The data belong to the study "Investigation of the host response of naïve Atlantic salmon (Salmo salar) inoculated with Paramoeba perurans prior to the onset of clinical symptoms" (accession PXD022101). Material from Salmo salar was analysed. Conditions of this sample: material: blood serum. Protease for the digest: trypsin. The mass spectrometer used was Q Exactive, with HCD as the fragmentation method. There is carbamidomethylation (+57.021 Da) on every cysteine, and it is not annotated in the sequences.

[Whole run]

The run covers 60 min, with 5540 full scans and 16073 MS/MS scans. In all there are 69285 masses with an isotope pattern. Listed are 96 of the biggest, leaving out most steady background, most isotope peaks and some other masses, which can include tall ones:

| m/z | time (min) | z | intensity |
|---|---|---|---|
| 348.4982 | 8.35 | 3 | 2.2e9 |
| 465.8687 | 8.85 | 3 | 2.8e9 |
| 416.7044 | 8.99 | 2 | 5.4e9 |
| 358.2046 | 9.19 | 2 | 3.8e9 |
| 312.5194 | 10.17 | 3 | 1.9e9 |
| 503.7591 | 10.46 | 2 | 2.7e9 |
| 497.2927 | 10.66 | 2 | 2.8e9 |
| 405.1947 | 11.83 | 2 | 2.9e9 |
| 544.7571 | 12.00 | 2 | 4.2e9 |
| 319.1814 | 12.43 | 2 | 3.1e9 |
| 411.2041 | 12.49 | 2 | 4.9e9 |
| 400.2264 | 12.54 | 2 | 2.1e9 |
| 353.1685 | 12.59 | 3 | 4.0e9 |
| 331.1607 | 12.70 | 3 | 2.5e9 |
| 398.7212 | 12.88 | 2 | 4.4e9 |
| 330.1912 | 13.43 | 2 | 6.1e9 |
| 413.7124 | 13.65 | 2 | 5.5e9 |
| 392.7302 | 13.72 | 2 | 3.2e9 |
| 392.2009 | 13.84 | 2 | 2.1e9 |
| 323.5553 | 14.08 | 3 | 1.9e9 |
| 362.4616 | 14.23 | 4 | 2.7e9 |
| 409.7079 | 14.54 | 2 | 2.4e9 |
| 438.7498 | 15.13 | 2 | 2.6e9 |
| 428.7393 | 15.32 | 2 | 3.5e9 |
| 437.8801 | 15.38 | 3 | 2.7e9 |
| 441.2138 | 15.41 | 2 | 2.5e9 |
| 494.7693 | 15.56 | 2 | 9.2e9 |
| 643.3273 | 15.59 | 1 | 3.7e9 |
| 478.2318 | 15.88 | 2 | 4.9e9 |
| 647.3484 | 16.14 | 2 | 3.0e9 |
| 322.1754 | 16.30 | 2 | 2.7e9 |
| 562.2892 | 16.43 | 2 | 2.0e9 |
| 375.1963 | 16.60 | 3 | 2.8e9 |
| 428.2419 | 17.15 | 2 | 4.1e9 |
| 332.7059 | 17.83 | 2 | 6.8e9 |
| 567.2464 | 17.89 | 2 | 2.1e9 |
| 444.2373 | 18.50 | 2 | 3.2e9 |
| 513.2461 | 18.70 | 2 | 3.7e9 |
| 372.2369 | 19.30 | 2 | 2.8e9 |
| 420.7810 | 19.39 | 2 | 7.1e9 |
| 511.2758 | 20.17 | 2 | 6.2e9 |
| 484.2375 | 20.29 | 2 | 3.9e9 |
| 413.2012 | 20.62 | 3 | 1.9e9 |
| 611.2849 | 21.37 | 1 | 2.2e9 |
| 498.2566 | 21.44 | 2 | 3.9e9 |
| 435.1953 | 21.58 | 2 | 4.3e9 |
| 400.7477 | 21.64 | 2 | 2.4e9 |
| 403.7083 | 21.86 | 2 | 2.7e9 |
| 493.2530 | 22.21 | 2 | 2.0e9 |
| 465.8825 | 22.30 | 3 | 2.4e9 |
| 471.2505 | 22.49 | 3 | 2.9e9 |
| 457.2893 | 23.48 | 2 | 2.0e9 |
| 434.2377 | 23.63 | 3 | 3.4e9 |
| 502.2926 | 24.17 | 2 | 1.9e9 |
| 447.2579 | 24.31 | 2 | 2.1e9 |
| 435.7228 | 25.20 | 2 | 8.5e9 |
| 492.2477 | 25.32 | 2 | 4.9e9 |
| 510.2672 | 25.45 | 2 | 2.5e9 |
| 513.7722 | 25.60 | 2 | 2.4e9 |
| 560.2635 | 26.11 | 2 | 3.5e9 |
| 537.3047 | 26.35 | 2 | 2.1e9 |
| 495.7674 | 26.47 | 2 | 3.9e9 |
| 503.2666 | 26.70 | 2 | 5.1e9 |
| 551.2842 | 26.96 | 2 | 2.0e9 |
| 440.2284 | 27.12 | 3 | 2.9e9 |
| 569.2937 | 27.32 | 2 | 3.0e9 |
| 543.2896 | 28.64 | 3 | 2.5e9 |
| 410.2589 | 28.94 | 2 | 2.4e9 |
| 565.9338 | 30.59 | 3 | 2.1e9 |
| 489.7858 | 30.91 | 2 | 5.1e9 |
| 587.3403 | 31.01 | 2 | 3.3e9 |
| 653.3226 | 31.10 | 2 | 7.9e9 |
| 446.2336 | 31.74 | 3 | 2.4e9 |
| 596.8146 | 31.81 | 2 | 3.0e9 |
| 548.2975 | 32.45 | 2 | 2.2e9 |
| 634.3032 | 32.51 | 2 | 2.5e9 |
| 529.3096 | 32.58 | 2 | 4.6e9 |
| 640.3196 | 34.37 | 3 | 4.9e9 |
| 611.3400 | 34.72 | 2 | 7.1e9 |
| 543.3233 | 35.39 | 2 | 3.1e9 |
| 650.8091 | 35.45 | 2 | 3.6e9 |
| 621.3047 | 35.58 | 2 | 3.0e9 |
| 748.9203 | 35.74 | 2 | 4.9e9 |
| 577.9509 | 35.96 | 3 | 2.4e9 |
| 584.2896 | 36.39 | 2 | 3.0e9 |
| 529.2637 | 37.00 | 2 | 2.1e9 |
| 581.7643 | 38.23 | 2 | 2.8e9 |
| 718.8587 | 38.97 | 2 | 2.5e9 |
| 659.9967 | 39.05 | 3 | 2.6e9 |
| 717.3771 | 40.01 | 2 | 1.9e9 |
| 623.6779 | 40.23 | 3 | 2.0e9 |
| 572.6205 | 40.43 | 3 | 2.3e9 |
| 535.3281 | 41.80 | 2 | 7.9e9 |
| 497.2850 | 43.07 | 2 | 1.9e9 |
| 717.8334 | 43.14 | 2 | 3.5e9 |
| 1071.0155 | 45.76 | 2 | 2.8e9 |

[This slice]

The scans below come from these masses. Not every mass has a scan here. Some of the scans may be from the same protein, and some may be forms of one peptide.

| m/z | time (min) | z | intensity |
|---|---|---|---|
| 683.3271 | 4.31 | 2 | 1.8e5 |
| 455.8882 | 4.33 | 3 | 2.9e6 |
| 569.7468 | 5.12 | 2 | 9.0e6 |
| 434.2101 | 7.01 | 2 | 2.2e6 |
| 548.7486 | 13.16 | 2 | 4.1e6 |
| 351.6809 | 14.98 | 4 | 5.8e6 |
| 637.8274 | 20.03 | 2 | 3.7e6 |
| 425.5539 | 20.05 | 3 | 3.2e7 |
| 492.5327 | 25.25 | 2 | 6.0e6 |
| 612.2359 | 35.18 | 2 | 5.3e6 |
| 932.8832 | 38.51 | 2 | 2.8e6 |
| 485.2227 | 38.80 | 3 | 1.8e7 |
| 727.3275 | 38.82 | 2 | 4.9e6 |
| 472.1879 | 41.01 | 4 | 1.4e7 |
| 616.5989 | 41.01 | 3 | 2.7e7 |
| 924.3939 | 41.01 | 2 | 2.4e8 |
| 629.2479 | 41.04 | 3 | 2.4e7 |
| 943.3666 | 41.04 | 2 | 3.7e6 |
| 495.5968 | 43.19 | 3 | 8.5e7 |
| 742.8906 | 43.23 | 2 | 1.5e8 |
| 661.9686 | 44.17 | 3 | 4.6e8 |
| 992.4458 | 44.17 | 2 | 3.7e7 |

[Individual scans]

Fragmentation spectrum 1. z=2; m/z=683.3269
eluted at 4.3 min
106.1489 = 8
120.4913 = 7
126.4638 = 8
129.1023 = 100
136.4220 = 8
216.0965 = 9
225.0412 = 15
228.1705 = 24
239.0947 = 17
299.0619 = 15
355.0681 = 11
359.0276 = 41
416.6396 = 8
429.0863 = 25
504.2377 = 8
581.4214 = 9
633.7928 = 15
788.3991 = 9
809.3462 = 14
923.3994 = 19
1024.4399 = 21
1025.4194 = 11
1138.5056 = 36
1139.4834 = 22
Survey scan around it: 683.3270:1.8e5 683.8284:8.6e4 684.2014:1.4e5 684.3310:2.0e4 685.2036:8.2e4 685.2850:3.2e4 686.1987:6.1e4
Match: VKNTNNNEYNR
Conf.: 99%
From: Complement component C9 (c9, A0A1S3LT49)
Annotated peaks:
m/z 809.35: y(6)
m/z 923.40: y(7)
m/z 1024.44: y(8)
m/z 1138.51: y(9)
m/z 633.79: y(10)^2+
m/z 228.17: b(2)

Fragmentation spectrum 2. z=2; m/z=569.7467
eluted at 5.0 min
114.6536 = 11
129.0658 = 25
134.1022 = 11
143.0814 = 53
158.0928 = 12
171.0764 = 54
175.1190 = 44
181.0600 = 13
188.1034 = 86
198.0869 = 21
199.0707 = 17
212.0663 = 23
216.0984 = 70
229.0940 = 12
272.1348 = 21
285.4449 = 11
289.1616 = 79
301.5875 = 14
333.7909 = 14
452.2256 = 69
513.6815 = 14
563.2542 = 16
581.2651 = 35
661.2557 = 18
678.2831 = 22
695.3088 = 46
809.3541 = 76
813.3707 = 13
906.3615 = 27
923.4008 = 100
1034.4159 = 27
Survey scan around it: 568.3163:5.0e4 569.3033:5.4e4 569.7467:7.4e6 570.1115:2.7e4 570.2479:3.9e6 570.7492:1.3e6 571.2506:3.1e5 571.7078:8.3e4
Match: NTNNNEYNR
Conf.: 99%
From: Complement component C9 (c9, A0A1S3LT49)
Annotated peaks:
m/z 175.12: y(1)
m/z 289.16: y(2)
m/z 452.23: y(3)
m/z 581.27: y(4)
m/z 695.31: y(5)
m/z 809.35: y(6)
m/z 923.40: y(7)
m/z 216.10: b(2)
m/z 158.09: y(1)-NH3
m/z 272.13: y(2)-NH3
m/z 563.25: y(4)-H2O
m/z 678.28: y(5)-NH3
m/z 906.36: y(7)-NH3
m/z 198.09: b(2)-H2O
m/z 199.07: b(2)-NH3
m/z 188.10: a(2)
m/z 229.09: internal NN

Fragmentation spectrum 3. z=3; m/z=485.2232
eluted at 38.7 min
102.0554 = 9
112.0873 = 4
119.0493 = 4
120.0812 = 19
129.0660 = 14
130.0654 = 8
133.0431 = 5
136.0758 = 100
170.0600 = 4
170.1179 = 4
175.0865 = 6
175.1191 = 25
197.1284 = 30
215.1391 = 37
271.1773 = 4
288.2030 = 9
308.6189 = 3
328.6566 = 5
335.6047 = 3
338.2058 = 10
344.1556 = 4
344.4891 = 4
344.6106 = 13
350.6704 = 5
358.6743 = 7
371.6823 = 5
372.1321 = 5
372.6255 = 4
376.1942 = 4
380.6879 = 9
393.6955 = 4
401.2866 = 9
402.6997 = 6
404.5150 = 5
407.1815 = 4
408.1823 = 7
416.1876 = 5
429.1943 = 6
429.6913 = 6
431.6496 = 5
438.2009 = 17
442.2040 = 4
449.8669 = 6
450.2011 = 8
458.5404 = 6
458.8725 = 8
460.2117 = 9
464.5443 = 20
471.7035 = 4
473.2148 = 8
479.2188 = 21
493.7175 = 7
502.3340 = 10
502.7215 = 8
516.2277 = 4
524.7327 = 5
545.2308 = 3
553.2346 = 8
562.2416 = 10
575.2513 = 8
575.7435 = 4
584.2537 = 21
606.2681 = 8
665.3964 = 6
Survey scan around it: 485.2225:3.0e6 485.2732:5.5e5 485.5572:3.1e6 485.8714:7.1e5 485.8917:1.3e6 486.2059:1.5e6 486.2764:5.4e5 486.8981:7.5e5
Match: EIYEDTYTLLR, carrying a calcium ion in place of two protons (+37.947 Da) at an undetermined site
Conf.: 90%
From: Complement component C9 (c9, A0A1S3LT49)
Annotated peaks:
m/z 175.12: y(1)
m/z 288.20: y(2)
m/z 401.29: y(3)
m/z 502.33: y(4)
m/z 665.40: y(5)
m/z 460.21: y(7)^2+
m/z 524.73: y(8)^2+
m/z 606.27: y(9)^2+
m/z 404.52: y(9)^3+
m/z 442.20: y(10)^3+
m/z 271.18: y(2)-NH3
m/z 516.23: y(8)-NH3^2+
m/z 102.06: a(1)
m/z 215.14: a(2)
m/z 479.22: parent-H2O^3+
m/z 112.09: imm(R-NH3)
m/z 136.08: imm(Y)

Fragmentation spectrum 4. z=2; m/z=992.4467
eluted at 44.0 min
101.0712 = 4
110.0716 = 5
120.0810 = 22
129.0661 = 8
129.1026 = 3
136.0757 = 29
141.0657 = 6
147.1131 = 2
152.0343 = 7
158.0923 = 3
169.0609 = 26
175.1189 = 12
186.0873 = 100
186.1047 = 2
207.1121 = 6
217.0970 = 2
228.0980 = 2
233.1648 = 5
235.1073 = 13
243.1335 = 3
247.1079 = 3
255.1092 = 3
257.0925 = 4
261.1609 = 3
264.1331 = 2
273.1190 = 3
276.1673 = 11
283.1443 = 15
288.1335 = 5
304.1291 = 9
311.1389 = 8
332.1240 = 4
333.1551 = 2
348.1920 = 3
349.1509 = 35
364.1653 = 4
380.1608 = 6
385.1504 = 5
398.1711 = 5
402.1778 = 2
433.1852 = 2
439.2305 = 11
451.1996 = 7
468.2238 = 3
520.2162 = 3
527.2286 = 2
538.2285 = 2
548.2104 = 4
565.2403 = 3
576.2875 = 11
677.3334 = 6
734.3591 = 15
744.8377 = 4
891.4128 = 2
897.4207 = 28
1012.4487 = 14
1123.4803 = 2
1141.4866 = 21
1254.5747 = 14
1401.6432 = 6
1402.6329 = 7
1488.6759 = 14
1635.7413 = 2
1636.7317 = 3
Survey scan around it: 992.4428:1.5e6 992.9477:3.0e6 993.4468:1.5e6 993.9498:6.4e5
Match: GQYFSFLEDYGTHYTR
Conf.: 99%
From: Complement component C9 (c9, A0A1S3LT49)
Annotated peaks:
m/z 175.12: y(1)
m/z 276.17: y(2)
m/z 439.23: y(3)
m/z 576.29: y(4)
m/z 677.33: y(5)
m/z 734.36: y(6)
m/z 897.42: y(7)
m/z 1012.45: y(8)
m/z 1141.49: y(9)
m/z 1254.57: y(10)
m/z 1401.64: y(11)
m/z 1488.68: y(12)
m/z 744.84: y(12)^2+
m/z 1635.74: y(13)
m/z 186.09: b(2)
m/z 349.15: b(3)
m/z 1123.48: y(9)-H2O
m/z 169.06: b(2)-NH3
m/z 332.12: b(3)-NH3
m/z 565.24: b(5)-H2O
m/z 158.09: a(2)
m/z 207.11: internal FS-CO
m/z 217.10: internal FS-H2O
m/z 233.16: internal FL-CO
m/z 235.11: internal FS
m/z 243.13: internal LE
m/z 261.16: internal FL
m/z 283.14: internal YF-CO
m/z 311.14: internal YF
m/z 348.19: internal SFL
m/z 380.16: internal YFS-H2O
m/z 398.17: internal YFS
m/z 402.18: internal THY
m/z 101.07: imm(Q)
m/z 110.07: imm(H)
m/z 120.08: imm(F)
m/z 136.08: imm(Y)
m/z 1636.73: y(13) 13C

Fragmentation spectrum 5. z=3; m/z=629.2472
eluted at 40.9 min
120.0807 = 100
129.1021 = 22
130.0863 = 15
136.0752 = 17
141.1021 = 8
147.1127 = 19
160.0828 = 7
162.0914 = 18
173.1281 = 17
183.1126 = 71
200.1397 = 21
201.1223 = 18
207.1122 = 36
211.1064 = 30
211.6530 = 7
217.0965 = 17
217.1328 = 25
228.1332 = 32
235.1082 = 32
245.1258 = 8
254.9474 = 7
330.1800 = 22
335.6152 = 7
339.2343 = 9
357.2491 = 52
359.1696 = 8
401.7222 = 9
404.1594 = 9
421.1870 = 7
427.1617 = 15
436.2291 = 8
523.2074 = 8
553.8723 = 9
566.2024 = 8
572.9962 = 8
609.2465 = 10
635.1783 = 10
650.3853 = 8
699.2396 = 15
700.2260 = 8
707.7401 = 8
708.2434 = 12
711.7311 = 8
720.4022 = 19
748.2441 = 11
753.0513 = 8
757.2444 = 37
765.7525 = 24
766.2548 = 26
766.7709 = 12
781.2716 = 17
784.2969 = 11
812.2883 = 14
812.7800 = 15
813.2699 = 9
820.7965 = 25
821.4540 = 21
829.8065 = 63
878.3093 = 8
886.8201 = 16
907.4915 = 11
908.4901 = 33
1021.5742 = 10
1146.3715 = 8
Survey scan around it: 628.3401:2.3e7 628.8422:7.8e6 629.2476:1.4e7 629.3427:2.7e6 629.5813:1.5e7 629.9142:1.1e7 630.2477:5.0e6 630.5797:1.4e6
Match: INPFNNDYFNGMCNK, carrying a calcium ion in place of two protons (+37.947 Da) at an undetermined site
Conf.: 90%
From: Complement component C9 (c9, A0A1S3LT49)
Annotated peaks:
m/z 147.11: y(1)
m/z 421.19: y(3)
m/z 609.25: y(5)
m/z 707.74: y(11)^2+
m/z 781.27: y(12)^2+
m/z 829.81: y(13)^2+
m/z 886.82: y(14)^2+
m/z 228.13: b(2)
m/z 129.10: y(1)-H2O
m/z 130.09: y(1)-NH3
m/z 404.16: y(3)-NH3
m/z 427.16: y(7)-NH3^2+
m/z 699.24: y(11)-NH3^2+
m/z 820.80: y(13)-H2O^2+
m/z 878.31: y(14)-NH3^2+
m/z 211.11: b(2)-NH3
m/z 200.14: a(2)
m/z 359.17: internal NPF
m/z 120.08: imm(F)
m/z 136.08: imm(Y)
m/z 708.24: y(11)^2+ 13C

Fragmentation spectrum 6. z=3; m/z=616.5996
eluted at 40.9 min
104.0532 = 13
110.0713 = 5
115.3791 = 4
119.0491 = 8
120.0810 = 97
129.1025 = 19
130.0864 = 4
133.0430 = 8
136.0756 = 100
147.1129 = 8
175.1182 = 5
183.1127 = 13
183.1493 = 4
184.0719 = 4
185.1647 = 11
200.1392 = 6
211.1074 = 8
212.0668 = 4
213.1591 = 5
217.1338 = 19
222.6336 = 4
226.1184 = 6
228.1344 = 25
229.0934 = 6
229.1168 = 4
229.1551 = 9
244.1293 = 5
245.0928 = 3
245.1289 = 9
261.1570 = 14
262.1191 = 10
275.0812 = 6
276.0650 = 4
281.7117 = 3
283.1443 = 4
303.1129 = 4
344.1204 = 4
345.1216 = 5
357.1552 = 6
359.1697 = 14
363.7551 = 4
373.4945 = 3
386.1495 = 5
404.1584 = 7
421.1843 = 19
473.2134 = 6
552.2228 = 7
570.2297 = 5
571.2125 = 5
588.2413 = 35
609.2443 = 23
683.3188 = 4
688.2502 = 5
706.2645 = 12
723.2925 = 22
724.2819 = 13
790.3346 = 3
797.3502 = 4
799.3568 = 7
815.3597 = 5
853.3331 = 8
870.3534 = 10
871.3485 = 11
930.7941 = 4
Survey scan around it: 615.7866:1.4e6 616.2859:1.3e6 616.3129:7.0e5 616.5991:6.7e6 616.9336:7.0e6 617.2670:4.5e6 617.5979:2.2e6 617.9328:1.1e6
Relative to scan 5, the neutral mass is about 37.94 Da lighter. Recurring here: scan 5's b(2), y(1), y(3) and y(5).
Match: INPFNNDYFNGMCNK
Conf.: 99%
From: Complement component C9 (c9, A0A1S3LT49)
Annotated peaks:
m/z 147.11: y(1)
m/z 261.16: y(2)
m/z 421.18: y(3)
m/z 552.22: y(4)
m/z 609.24: y(5)
m/z 723.29: y(6)
m/z 870.35: y(7)
m/z 228.13: b(2)
m/z 815.36: b(7)
m/z 129.10: y(1)-H2O
m/z 130.09: y(1)-NH3
m/z 244.13: y(2)-NH3
m/z 404.16: y(3)-NH3
m/z 706.26: y(6)-NH3
m/z 853.33: y(7)-NH3
m/z 211.11: b(2)-NH3
m/z 683.32: b(6)-NH3
m/z 797.35: b(7)-H2O
m/z 200.14: a(2)
m/z 217.13: internal PF-CO
m/z 229.09: internal NN
m/z 245.13: internal PF
m/z 262.12: internal FN
m/z 275.08: internal CN
m/z 303.11: internal NGM
m/z 344.12: internal NND
m/z 359.17: internal NPF
m/z 473.21: internal NPFN
m/z 588.24: internal PFNND
m/z 104.05: imm(M)
m/z 120.08: imm(F)
m/z 133.04: imm(C(cam))
m/z 136.08: imm(Y)

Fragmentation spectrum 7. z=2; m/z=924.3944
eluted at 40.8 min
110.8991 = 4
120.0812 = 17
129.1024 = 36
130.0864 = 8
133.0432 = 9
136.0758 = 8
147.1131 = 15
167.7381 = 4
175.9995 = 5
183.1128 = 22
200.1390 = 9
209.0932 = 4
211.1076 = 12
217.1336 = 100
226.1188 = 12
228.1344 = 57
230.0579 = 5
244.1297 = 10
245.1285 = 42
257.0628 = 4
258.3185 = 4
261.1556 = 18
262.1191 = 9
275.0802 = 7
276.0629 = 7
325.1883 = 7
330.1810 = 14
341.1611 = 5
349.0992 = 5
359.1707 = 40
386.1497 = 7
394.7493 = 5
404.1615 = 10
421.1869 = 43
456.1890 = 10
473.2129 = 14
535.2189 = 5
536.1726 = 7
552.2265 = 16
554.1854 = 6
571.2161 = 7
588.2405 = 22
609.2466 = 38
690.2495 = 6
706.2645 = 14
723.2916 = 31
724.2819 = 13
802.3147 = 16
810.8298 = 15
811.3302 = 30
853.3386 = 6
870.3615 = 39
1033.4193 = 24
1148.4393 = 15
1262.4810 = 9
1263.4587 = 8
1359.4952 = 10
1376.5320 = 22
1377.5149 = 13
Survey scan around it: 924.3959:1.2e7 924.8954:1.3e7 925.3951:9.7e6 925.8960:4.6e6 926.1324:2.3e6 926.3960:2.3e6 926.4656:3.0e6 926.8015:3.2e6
The same neutral mass as scan 6, in a different charge state and at about the same time. Shared peaks include that scan's b(2), y(1), y(2), y(3), y(4), y(5), y(6) and y(7).
Match: INPFNNDYFNGMCNK
Conf.: 99%
From: Complement component C9 (c9, A0A1S3LT49)
Annotated peaks:
m/z 147.11: y(1)
m/z 261.16: y(2)
m/z 421.19: y(3)
m/z 552.23: y(4)
m/z 609.25: y(5)
m/z 723.29: y(6)
m/z 870.36: y(7)
m/z 1033.42: y(8)
m/z 1148.44: y(9)
m/z 1262.48: y(10)
m/z 1376.53: y(11)
m/z 810.83: y(13)^2+
m/z 228.13: b(2)
m/z 325.19: b(3)
m/z 129.10: y(1)-H2O
m/z 130.09: y(1)-NH3
m/z 244.13: y(2)-NH3
m/z 404.16: y(3)-NH3
m/z 706.26: y(6)-NH3
m/z 853.34: y(7)-NH3
m/z 1359.50: y(11)-NH3
m/z 802.31: y(13)-NH3^2+
m/z 211.11: b(2)-NH3
m/z 200.14: a(2)
m/z 217.13: internal PF-CO
m/z 245.13: internal PF
m/z 262.12: internal FN
m/z 275.08: internal CN
m/z 349.10: internal GMC
m/z 359.17: internal NPF
m/z 473.21: internal NPFN
m/z 588.24: internal PFNND
m/z 120.08: imm(F)
m/z 133.04: imm(C(cam))
m/z 136.08: imm(Y)
m/z 811.33: y(13)^2+ 13C

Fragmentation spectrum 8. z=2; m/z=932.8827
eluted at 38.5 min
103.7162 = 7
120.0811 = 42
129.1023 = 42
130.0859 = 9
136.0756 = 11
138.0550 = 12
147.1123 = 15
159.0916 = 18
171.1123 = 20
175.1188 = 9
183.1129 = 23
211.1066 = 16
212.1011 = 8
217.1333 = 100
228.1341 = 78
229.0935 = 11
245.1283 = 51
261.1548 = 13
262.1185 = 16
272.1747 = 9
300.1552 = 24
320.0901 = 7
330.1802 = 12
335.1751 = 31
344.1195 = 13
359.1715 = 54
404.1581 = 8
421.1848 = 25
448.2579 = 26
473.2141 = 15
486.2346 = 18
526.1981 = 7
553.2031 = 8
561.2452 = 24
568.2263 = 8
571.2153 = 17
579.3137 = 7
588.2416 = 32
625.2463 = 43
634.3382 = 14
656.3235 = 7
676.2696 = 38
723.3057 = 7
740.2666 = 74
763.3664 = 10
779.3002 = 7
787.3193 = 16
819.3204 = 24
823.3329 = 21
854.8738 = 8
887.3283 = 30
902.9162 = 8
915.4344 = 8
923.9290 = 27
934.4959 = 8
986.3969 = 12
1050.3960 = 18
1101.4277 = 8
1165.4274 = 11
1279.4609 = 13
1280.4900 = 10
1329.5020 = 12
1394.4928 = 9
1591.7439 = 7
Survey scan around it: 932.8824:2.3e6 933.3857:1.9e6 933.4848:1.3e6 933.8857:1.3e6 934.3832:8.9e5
Against scan 6, the neutral mass is about 16.97 Da heavier. The peaks in common include that scan's b(2), y(1), y(2) and y(3). Moved by the same mass: that scan's y(6) to 740.27, y(7) to 887.33.
Match: INPFNNDYFN(+0.98)GM(+15.99)CNK
Conf.: 99%
From: Complement component C9 (c9, A0A1S3LT49)
Annotated peaks:
m/z 147.11: y(1)
m/z 261.15: y(2)
m/z 421.18: y(3)
m/z 568.23: y(4)
m/z 625.25: y(5)
m/z 740.27: y(6)
m/z 887.33: y(7)
m/z 1050.40: y(8)
m/z 1165.43: y(9)
m/z 1279.46: y(10)
m/z 819.32: y(13)^2+
m/z 228.13: b(2)
m/z 129.10: y(1)-H2O
m/z 130.09: y(1)-NH3
m/z 404.16: y(3)-NH3
m/z 561.25: y(5)-CH4SO
m/z 676.27: y(6)-CH4SO
m/z 823.33: y(7)-CH4SO
m/z 986.40: y(8)-CH4SO
m/z 1101.43: y(9)-CH4SO
m/z 787.32: y(13)-CH4SO^2+
m/z 211.11: b(2)-NH3
m/z 320.09: internal N(+0.98)GM(+15.99)
m/z 344.12: internal NND
m/z 359.17: internal NPF
m/z 473.21: internal NPFN
m/z 588.24: internal PFNND
m/z 120.08: imm(F)
m/z 136.08: imm(Y)

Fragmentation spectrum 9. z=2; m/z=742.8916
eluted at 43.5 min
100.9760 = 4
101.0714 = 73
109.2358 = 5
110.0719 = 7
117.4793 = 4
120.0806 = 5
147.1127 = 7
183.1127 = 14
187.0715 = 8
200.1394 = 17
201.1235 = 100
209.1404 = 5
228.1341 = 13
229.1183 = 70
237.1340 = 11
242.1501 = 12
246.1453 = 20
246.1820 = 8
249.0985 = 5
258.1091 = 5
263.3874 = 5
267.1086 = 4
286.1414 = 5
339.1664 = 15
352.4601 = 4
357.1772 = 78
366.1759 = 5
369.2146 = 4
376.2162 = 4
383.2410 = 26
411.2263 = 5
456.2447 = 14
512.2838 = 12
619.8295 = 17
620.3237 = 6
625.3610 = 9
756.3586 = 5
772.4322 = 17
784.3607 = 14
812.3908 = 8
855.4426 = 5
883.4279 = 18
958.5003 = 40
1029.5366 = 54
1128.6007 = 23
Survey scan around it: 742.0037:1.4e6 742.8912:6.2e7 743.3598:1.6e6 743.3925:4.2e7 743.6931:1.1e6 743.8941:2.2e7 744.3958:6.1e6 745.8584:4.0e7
Match: DLQVAGEFLEHVK
Conf.: 99%
From: Complement component C9 (c9, A0A1S3LT49)
Annotated peaks:
m/z 147.11: y(1)
m/z 246.18: y(2)
m/z 383.24: y(3)
m/z 512.28: y(4)
m/z 625.36: y(5)
m/z 772.43: y(6)
m/z 958.50: y(8)
m/z 1029.54: y(9)
m/z 1128.60: y(10)
m/z 229.12: b(2)
m/z 357.18: b(3)
m/z 456.24: b(4)
m/z 619.83: y(11)-H2O^2+
m/z 620.32: y(11)-NH3^2+
m/z 339.17: b(3)-H2O
m/z 201.12: a(2)
m/z 187.07: internal GE
m/z 200.14: internal QV-CO
m/z 209.14: internal HV-CO
m/z 228.13: internal QV
m/z 237.13: internal HV
m/z 242.15: internal LQ
m/z 249.10: internal EH-H2O
m/z 258.11: internal AGE
m/z 267.11: internal EH
m/z 366.18: internal EHV
m/z 101.07: imm(Q)
m/z 110.07: imm(H)
m/z 120.08: imm(F)

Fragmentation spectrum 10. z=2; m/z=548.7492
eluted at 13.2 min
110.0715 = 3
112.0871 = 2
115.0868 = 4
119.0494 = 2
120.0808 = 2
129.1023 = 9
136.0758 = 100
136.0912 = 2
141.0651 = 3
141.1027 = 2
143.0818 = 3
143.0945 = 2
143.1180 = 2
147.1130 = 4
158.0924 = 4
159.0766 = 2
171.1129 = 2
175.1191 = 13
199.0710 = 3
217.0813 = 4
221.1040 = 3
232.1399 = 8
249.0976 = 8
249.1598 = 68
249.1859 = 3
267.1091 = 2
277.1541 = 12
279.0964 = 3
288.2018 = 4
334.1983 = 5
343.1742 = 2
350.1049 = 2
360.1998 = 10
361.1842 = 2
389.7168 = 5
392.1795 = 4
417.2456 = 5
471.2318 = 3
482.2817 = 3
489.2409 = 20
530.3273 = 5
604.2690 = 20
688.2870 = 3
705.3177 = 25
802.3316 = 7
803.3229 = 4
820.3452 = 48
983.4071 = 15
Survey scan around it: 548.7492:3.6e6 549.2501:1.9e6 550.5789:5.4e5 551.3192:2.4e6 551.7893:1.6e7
Match: LYDTN(+0.98)EQGR
Conf.: 99%
From: Complement component C9 (c9, A0A1S3LT49)
Annotated peaks:
m/z 175.12: y(1)
m/z 232.14: y(2)
m/z 360.20: y(3)
m/z 489.24: y(4)
m/z 604.27: y(5)
m/z 705.32: y(6)
m/z 820.35: y(7)
m/z 983.41: y(8)
m/z 277.15: b(2)
m/z 392.18: b(3)
m/z 158.09: y(1)-NH3
m/z 343.17: y(3)-NH3
m/z 471.23: y(4)-H2O
m/z 688.29: y(6)-NH3
m/z 802.33: y(7)-H2O
m/z 803.32: y(7)-NH3
m/z 249.16: a(2)
m/z 199.07: internal DT-H2O
m/z 217.08: internal DT
m/z 279.10: internal YD
m/z 112.09: imm(R-NH3)
m/z 136.08: imm(Y)

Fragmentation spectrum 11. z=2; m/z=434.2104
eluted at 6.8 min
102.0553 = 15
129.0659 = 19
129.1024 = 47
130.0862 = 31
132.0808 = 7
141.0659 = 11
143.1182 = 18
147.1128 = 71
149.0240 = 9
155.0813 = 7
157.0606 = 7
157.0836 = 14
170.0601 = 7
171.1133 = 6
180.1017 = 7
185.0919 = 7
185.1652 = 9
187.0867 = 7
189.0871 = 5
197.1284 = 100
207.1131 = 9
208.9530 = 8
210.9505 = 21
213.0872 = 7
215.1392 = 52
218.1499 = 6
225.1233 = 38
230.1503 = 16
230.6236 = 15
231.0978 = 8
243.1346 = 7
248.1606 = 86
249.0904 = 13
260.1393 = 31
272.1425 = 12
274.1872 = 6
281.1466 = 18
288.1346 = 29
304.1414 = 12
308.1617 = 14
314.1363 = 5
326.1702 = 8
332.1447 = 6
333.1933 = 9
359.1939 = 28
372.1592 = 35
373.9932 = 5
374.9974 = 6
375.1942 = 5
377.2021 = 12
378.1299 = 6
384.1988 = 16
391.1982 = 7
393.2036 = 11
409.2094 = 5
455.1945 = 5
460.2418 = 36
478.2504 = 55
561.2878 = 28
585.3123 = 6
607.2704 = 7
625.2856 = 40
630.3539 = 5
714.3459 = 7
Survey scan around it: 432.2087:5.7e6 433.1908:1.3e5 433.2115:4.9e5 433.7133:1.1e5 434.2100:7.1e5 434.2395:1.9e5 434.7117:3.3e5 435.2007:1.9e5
Match: ELM(+15.99)TETK
Conf.: 99%
From: Complement component C9 (c9, A0A1S3LT49)
Annotated peaks:
m/z 147.11: y(1)
m/z 248.16: y(2)
m/z 377.20: y(3)
m/z 478.25: y(4)
m/z 625.29: y(5)
m/z 243.13: b(2)
m/z 129.10: y(1)-H2O
m/z 130.09: y(1)-NH3
m/z 230.15: y(2)-H2O
m/z 359.19: y(3)-H2O
m/z 460.24: y(4)-H2O
m/z 230.62: y(4)-H2O^2+
m/z 561.29: y(5)-CH4SO
m/z 607.27: y(5)-H2O
m/z 304.14: y(5)-H2O^2+
m/z 225.12: b(2)-H2O
m/z 326.17: b(3)-CH4SO
m/z 372.16: b(3)-H2O
m/z 102.06: a(1)
m/z 215.14: a(2)
m/z 213.09: internal TE-H2O
m/z 231.10: internal TE
m/z 249.09: internal M(+15.99)T
m/z 314.14: internal TET-H2O
m/z 332.14: internal TET
m/z 378.13: internal M(+15.99)TE

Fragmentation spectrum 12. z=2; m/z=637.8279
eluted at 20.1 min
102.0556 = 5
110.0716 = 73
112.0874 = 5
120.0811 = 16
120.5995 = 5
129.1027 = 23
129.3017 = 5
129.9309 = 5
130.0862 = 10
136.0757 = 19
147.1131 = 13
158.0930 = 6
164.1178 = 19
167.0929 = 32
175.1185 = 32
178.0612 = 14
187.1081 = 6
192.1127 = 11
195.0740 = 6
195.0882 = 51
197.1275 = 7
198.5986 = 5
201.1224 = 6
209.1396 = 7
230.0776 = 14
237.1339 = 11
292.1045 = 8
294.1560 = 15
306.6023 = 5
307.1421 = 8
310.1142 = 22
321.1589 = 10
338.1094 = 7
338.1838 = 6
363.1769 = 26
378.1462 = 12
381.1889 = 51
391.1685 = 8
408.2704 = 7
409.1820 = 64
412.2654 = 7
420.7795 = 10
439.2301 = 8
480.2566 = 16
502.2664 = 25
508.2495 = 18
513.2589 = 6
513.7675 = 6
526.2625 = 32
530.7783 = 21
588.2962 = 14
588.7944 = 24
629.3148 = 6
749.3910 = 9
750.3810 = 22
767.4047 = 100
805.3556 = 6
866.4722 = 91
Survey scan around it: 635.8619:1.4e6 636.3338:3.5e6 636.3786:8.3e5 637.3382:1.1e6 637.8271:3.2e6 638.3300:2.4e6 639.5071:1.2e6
Match: VN(+0.98)GHVQLSTYR
Conf.: 99%
From: Complement component C9 (c9, A0A1S3LT49)
Annotated peaks:
m/z 175.12: y(1)
m/z 338.18: y(2)
m/z 439.23: y(3)
m/z 526.26: y(4)
m/z 767.40: y(6)
m/z 866.47: y(7)
m/z 502.27: y(8)^2+
m/z 530.78: y(9)^2+
m/z 588.30: y(10)^2+
m/z 409.18: b(4)
m/z 508.25: b(5)
m/z 749.39: b(7)
m/z 158.09: y(1)-NH3
m/z 321.16: y(2)-NH3
m/z 750.38: y(6)-NH3
m/z 391.17: b(4)-H2O
m/z 187.11: a(2)
m/z 381.19: a(4)
m/z 480.26: a(5)
m/z 629.31: parent-NH3^2+
m/z 167.09: internal GH-CO
m/z 195.09: internal GH
m/z 201.12: internal LS
m/z 209.14: internal HV-CO
m/z 237.13: internal HV
m/z 294.16: internal GHV
m/z 310.11: internal N(+0.98)GH
m/z 110.07: imm(H)
m/z 112.09: imm(R-NH3)
m/z 136.08: imm(Y)

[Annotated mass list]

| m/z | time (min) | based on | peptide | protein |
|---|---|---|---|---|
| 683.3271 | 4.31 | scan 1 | VKNTNNNEYNR | Complement component C9 (A0A1S3LT49) |
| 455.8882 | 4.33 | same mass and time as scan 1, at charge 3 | VKNTNNNEYNR | Complement component C9 (A0A1S3LT49) |
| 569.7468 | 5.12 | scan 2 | NTNNNEYNR | Complement component C9 (A0A1S3LT49) |
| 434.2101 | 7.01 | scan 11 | ELM(+15.99)TETK | Complement component C9 (A0A1S3LT49) |
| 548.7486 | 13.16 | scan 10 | LYDTN(+0.98)EQGR | Complement component C9 (A0A1S3LT49) |
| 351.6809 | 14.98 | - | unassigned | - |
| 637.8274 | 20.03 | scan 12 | VN(+0.98)GHVQLSTYR | Complement component C9 (A0A1S3LT49) |
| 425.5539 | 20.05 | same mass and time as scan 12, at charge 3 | VN(+0.98)GHVQLSTYR | Complement component C9 (A0A1S3LT49) |
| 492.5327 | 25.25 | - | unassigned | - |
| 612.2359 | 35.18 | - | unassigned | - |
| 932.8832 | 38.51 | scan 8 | INPFNNDYFN(+0.98)GM(+15.99)CNK | Complement component C9 (A0A1S3LT49) |
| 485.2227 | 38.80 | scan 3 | EIYEDTYTLLR plus a calcium ion in place of two protons (+37.947 Da), site not determined | Complement component C9 (A0A1S3LT49) |
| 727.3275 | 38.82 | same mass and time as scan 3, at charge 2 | EIYEDTYTLLR plus a calcium ion in place of two protons (+37.947 Da), site not determined | Complement component C9 (A0A1S3LT49) |
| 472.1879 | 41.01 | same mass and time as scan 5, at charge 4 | INPFNNDYFNGMCNK plus a calcium ion in place of two protons (+37.947 Da), site not determined | Complement component C9 (A0A1S3LT49) |
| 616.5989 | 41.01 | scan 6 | INPFNNDYFNGMCNK | Complement component C9 (A0A1S3LT49) |
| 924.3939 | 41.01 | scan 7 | INPFNNDYFNGMCNK | Complement component C9 (A0A1S3LT49) |
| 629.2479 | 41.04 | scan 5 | INPFNNDYFNGMCNK with a calcium ion in place of two protons (+37.947 Da); the site is not settled | Complement component C9 (A0A1S3LT49) |
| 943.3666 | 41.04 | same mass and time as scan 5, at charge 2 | INPFNNDYFNGMCNK plus a calcium ion in place of two protons (+37.947 Da), site not determined | Complement component C9 (A0A1S3LT49) |
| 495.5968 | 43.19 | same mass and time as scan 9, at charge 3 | DLQVAGEFLEHVK | Complement component C9 (A0A1S3LT49) |
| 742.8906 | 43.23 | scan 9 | DLQVAGEFLEHVK | Complement component C9 (A0A1S3LT49) |
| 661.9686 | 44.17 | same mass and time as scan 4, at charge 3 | GQYFSFLEDYGTHYTR | Complement component C9 (A0A1S3LT49) |
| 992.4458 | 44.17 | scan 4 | GQYFSFLEDYGTHYTR | Complement component C9 (A0A1S3LT49) |

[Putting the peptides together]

- Scans 1, 2, 3, 4, 5, 6, 7, 8, 9, 10, 11 and 12: 9 peptides of Complement component C9 (c9, A0A1S3LT49). These scans cover residues 151-159, 174-199, 220-237, 295-305, 310-322 and 331-346 of its 602 residues.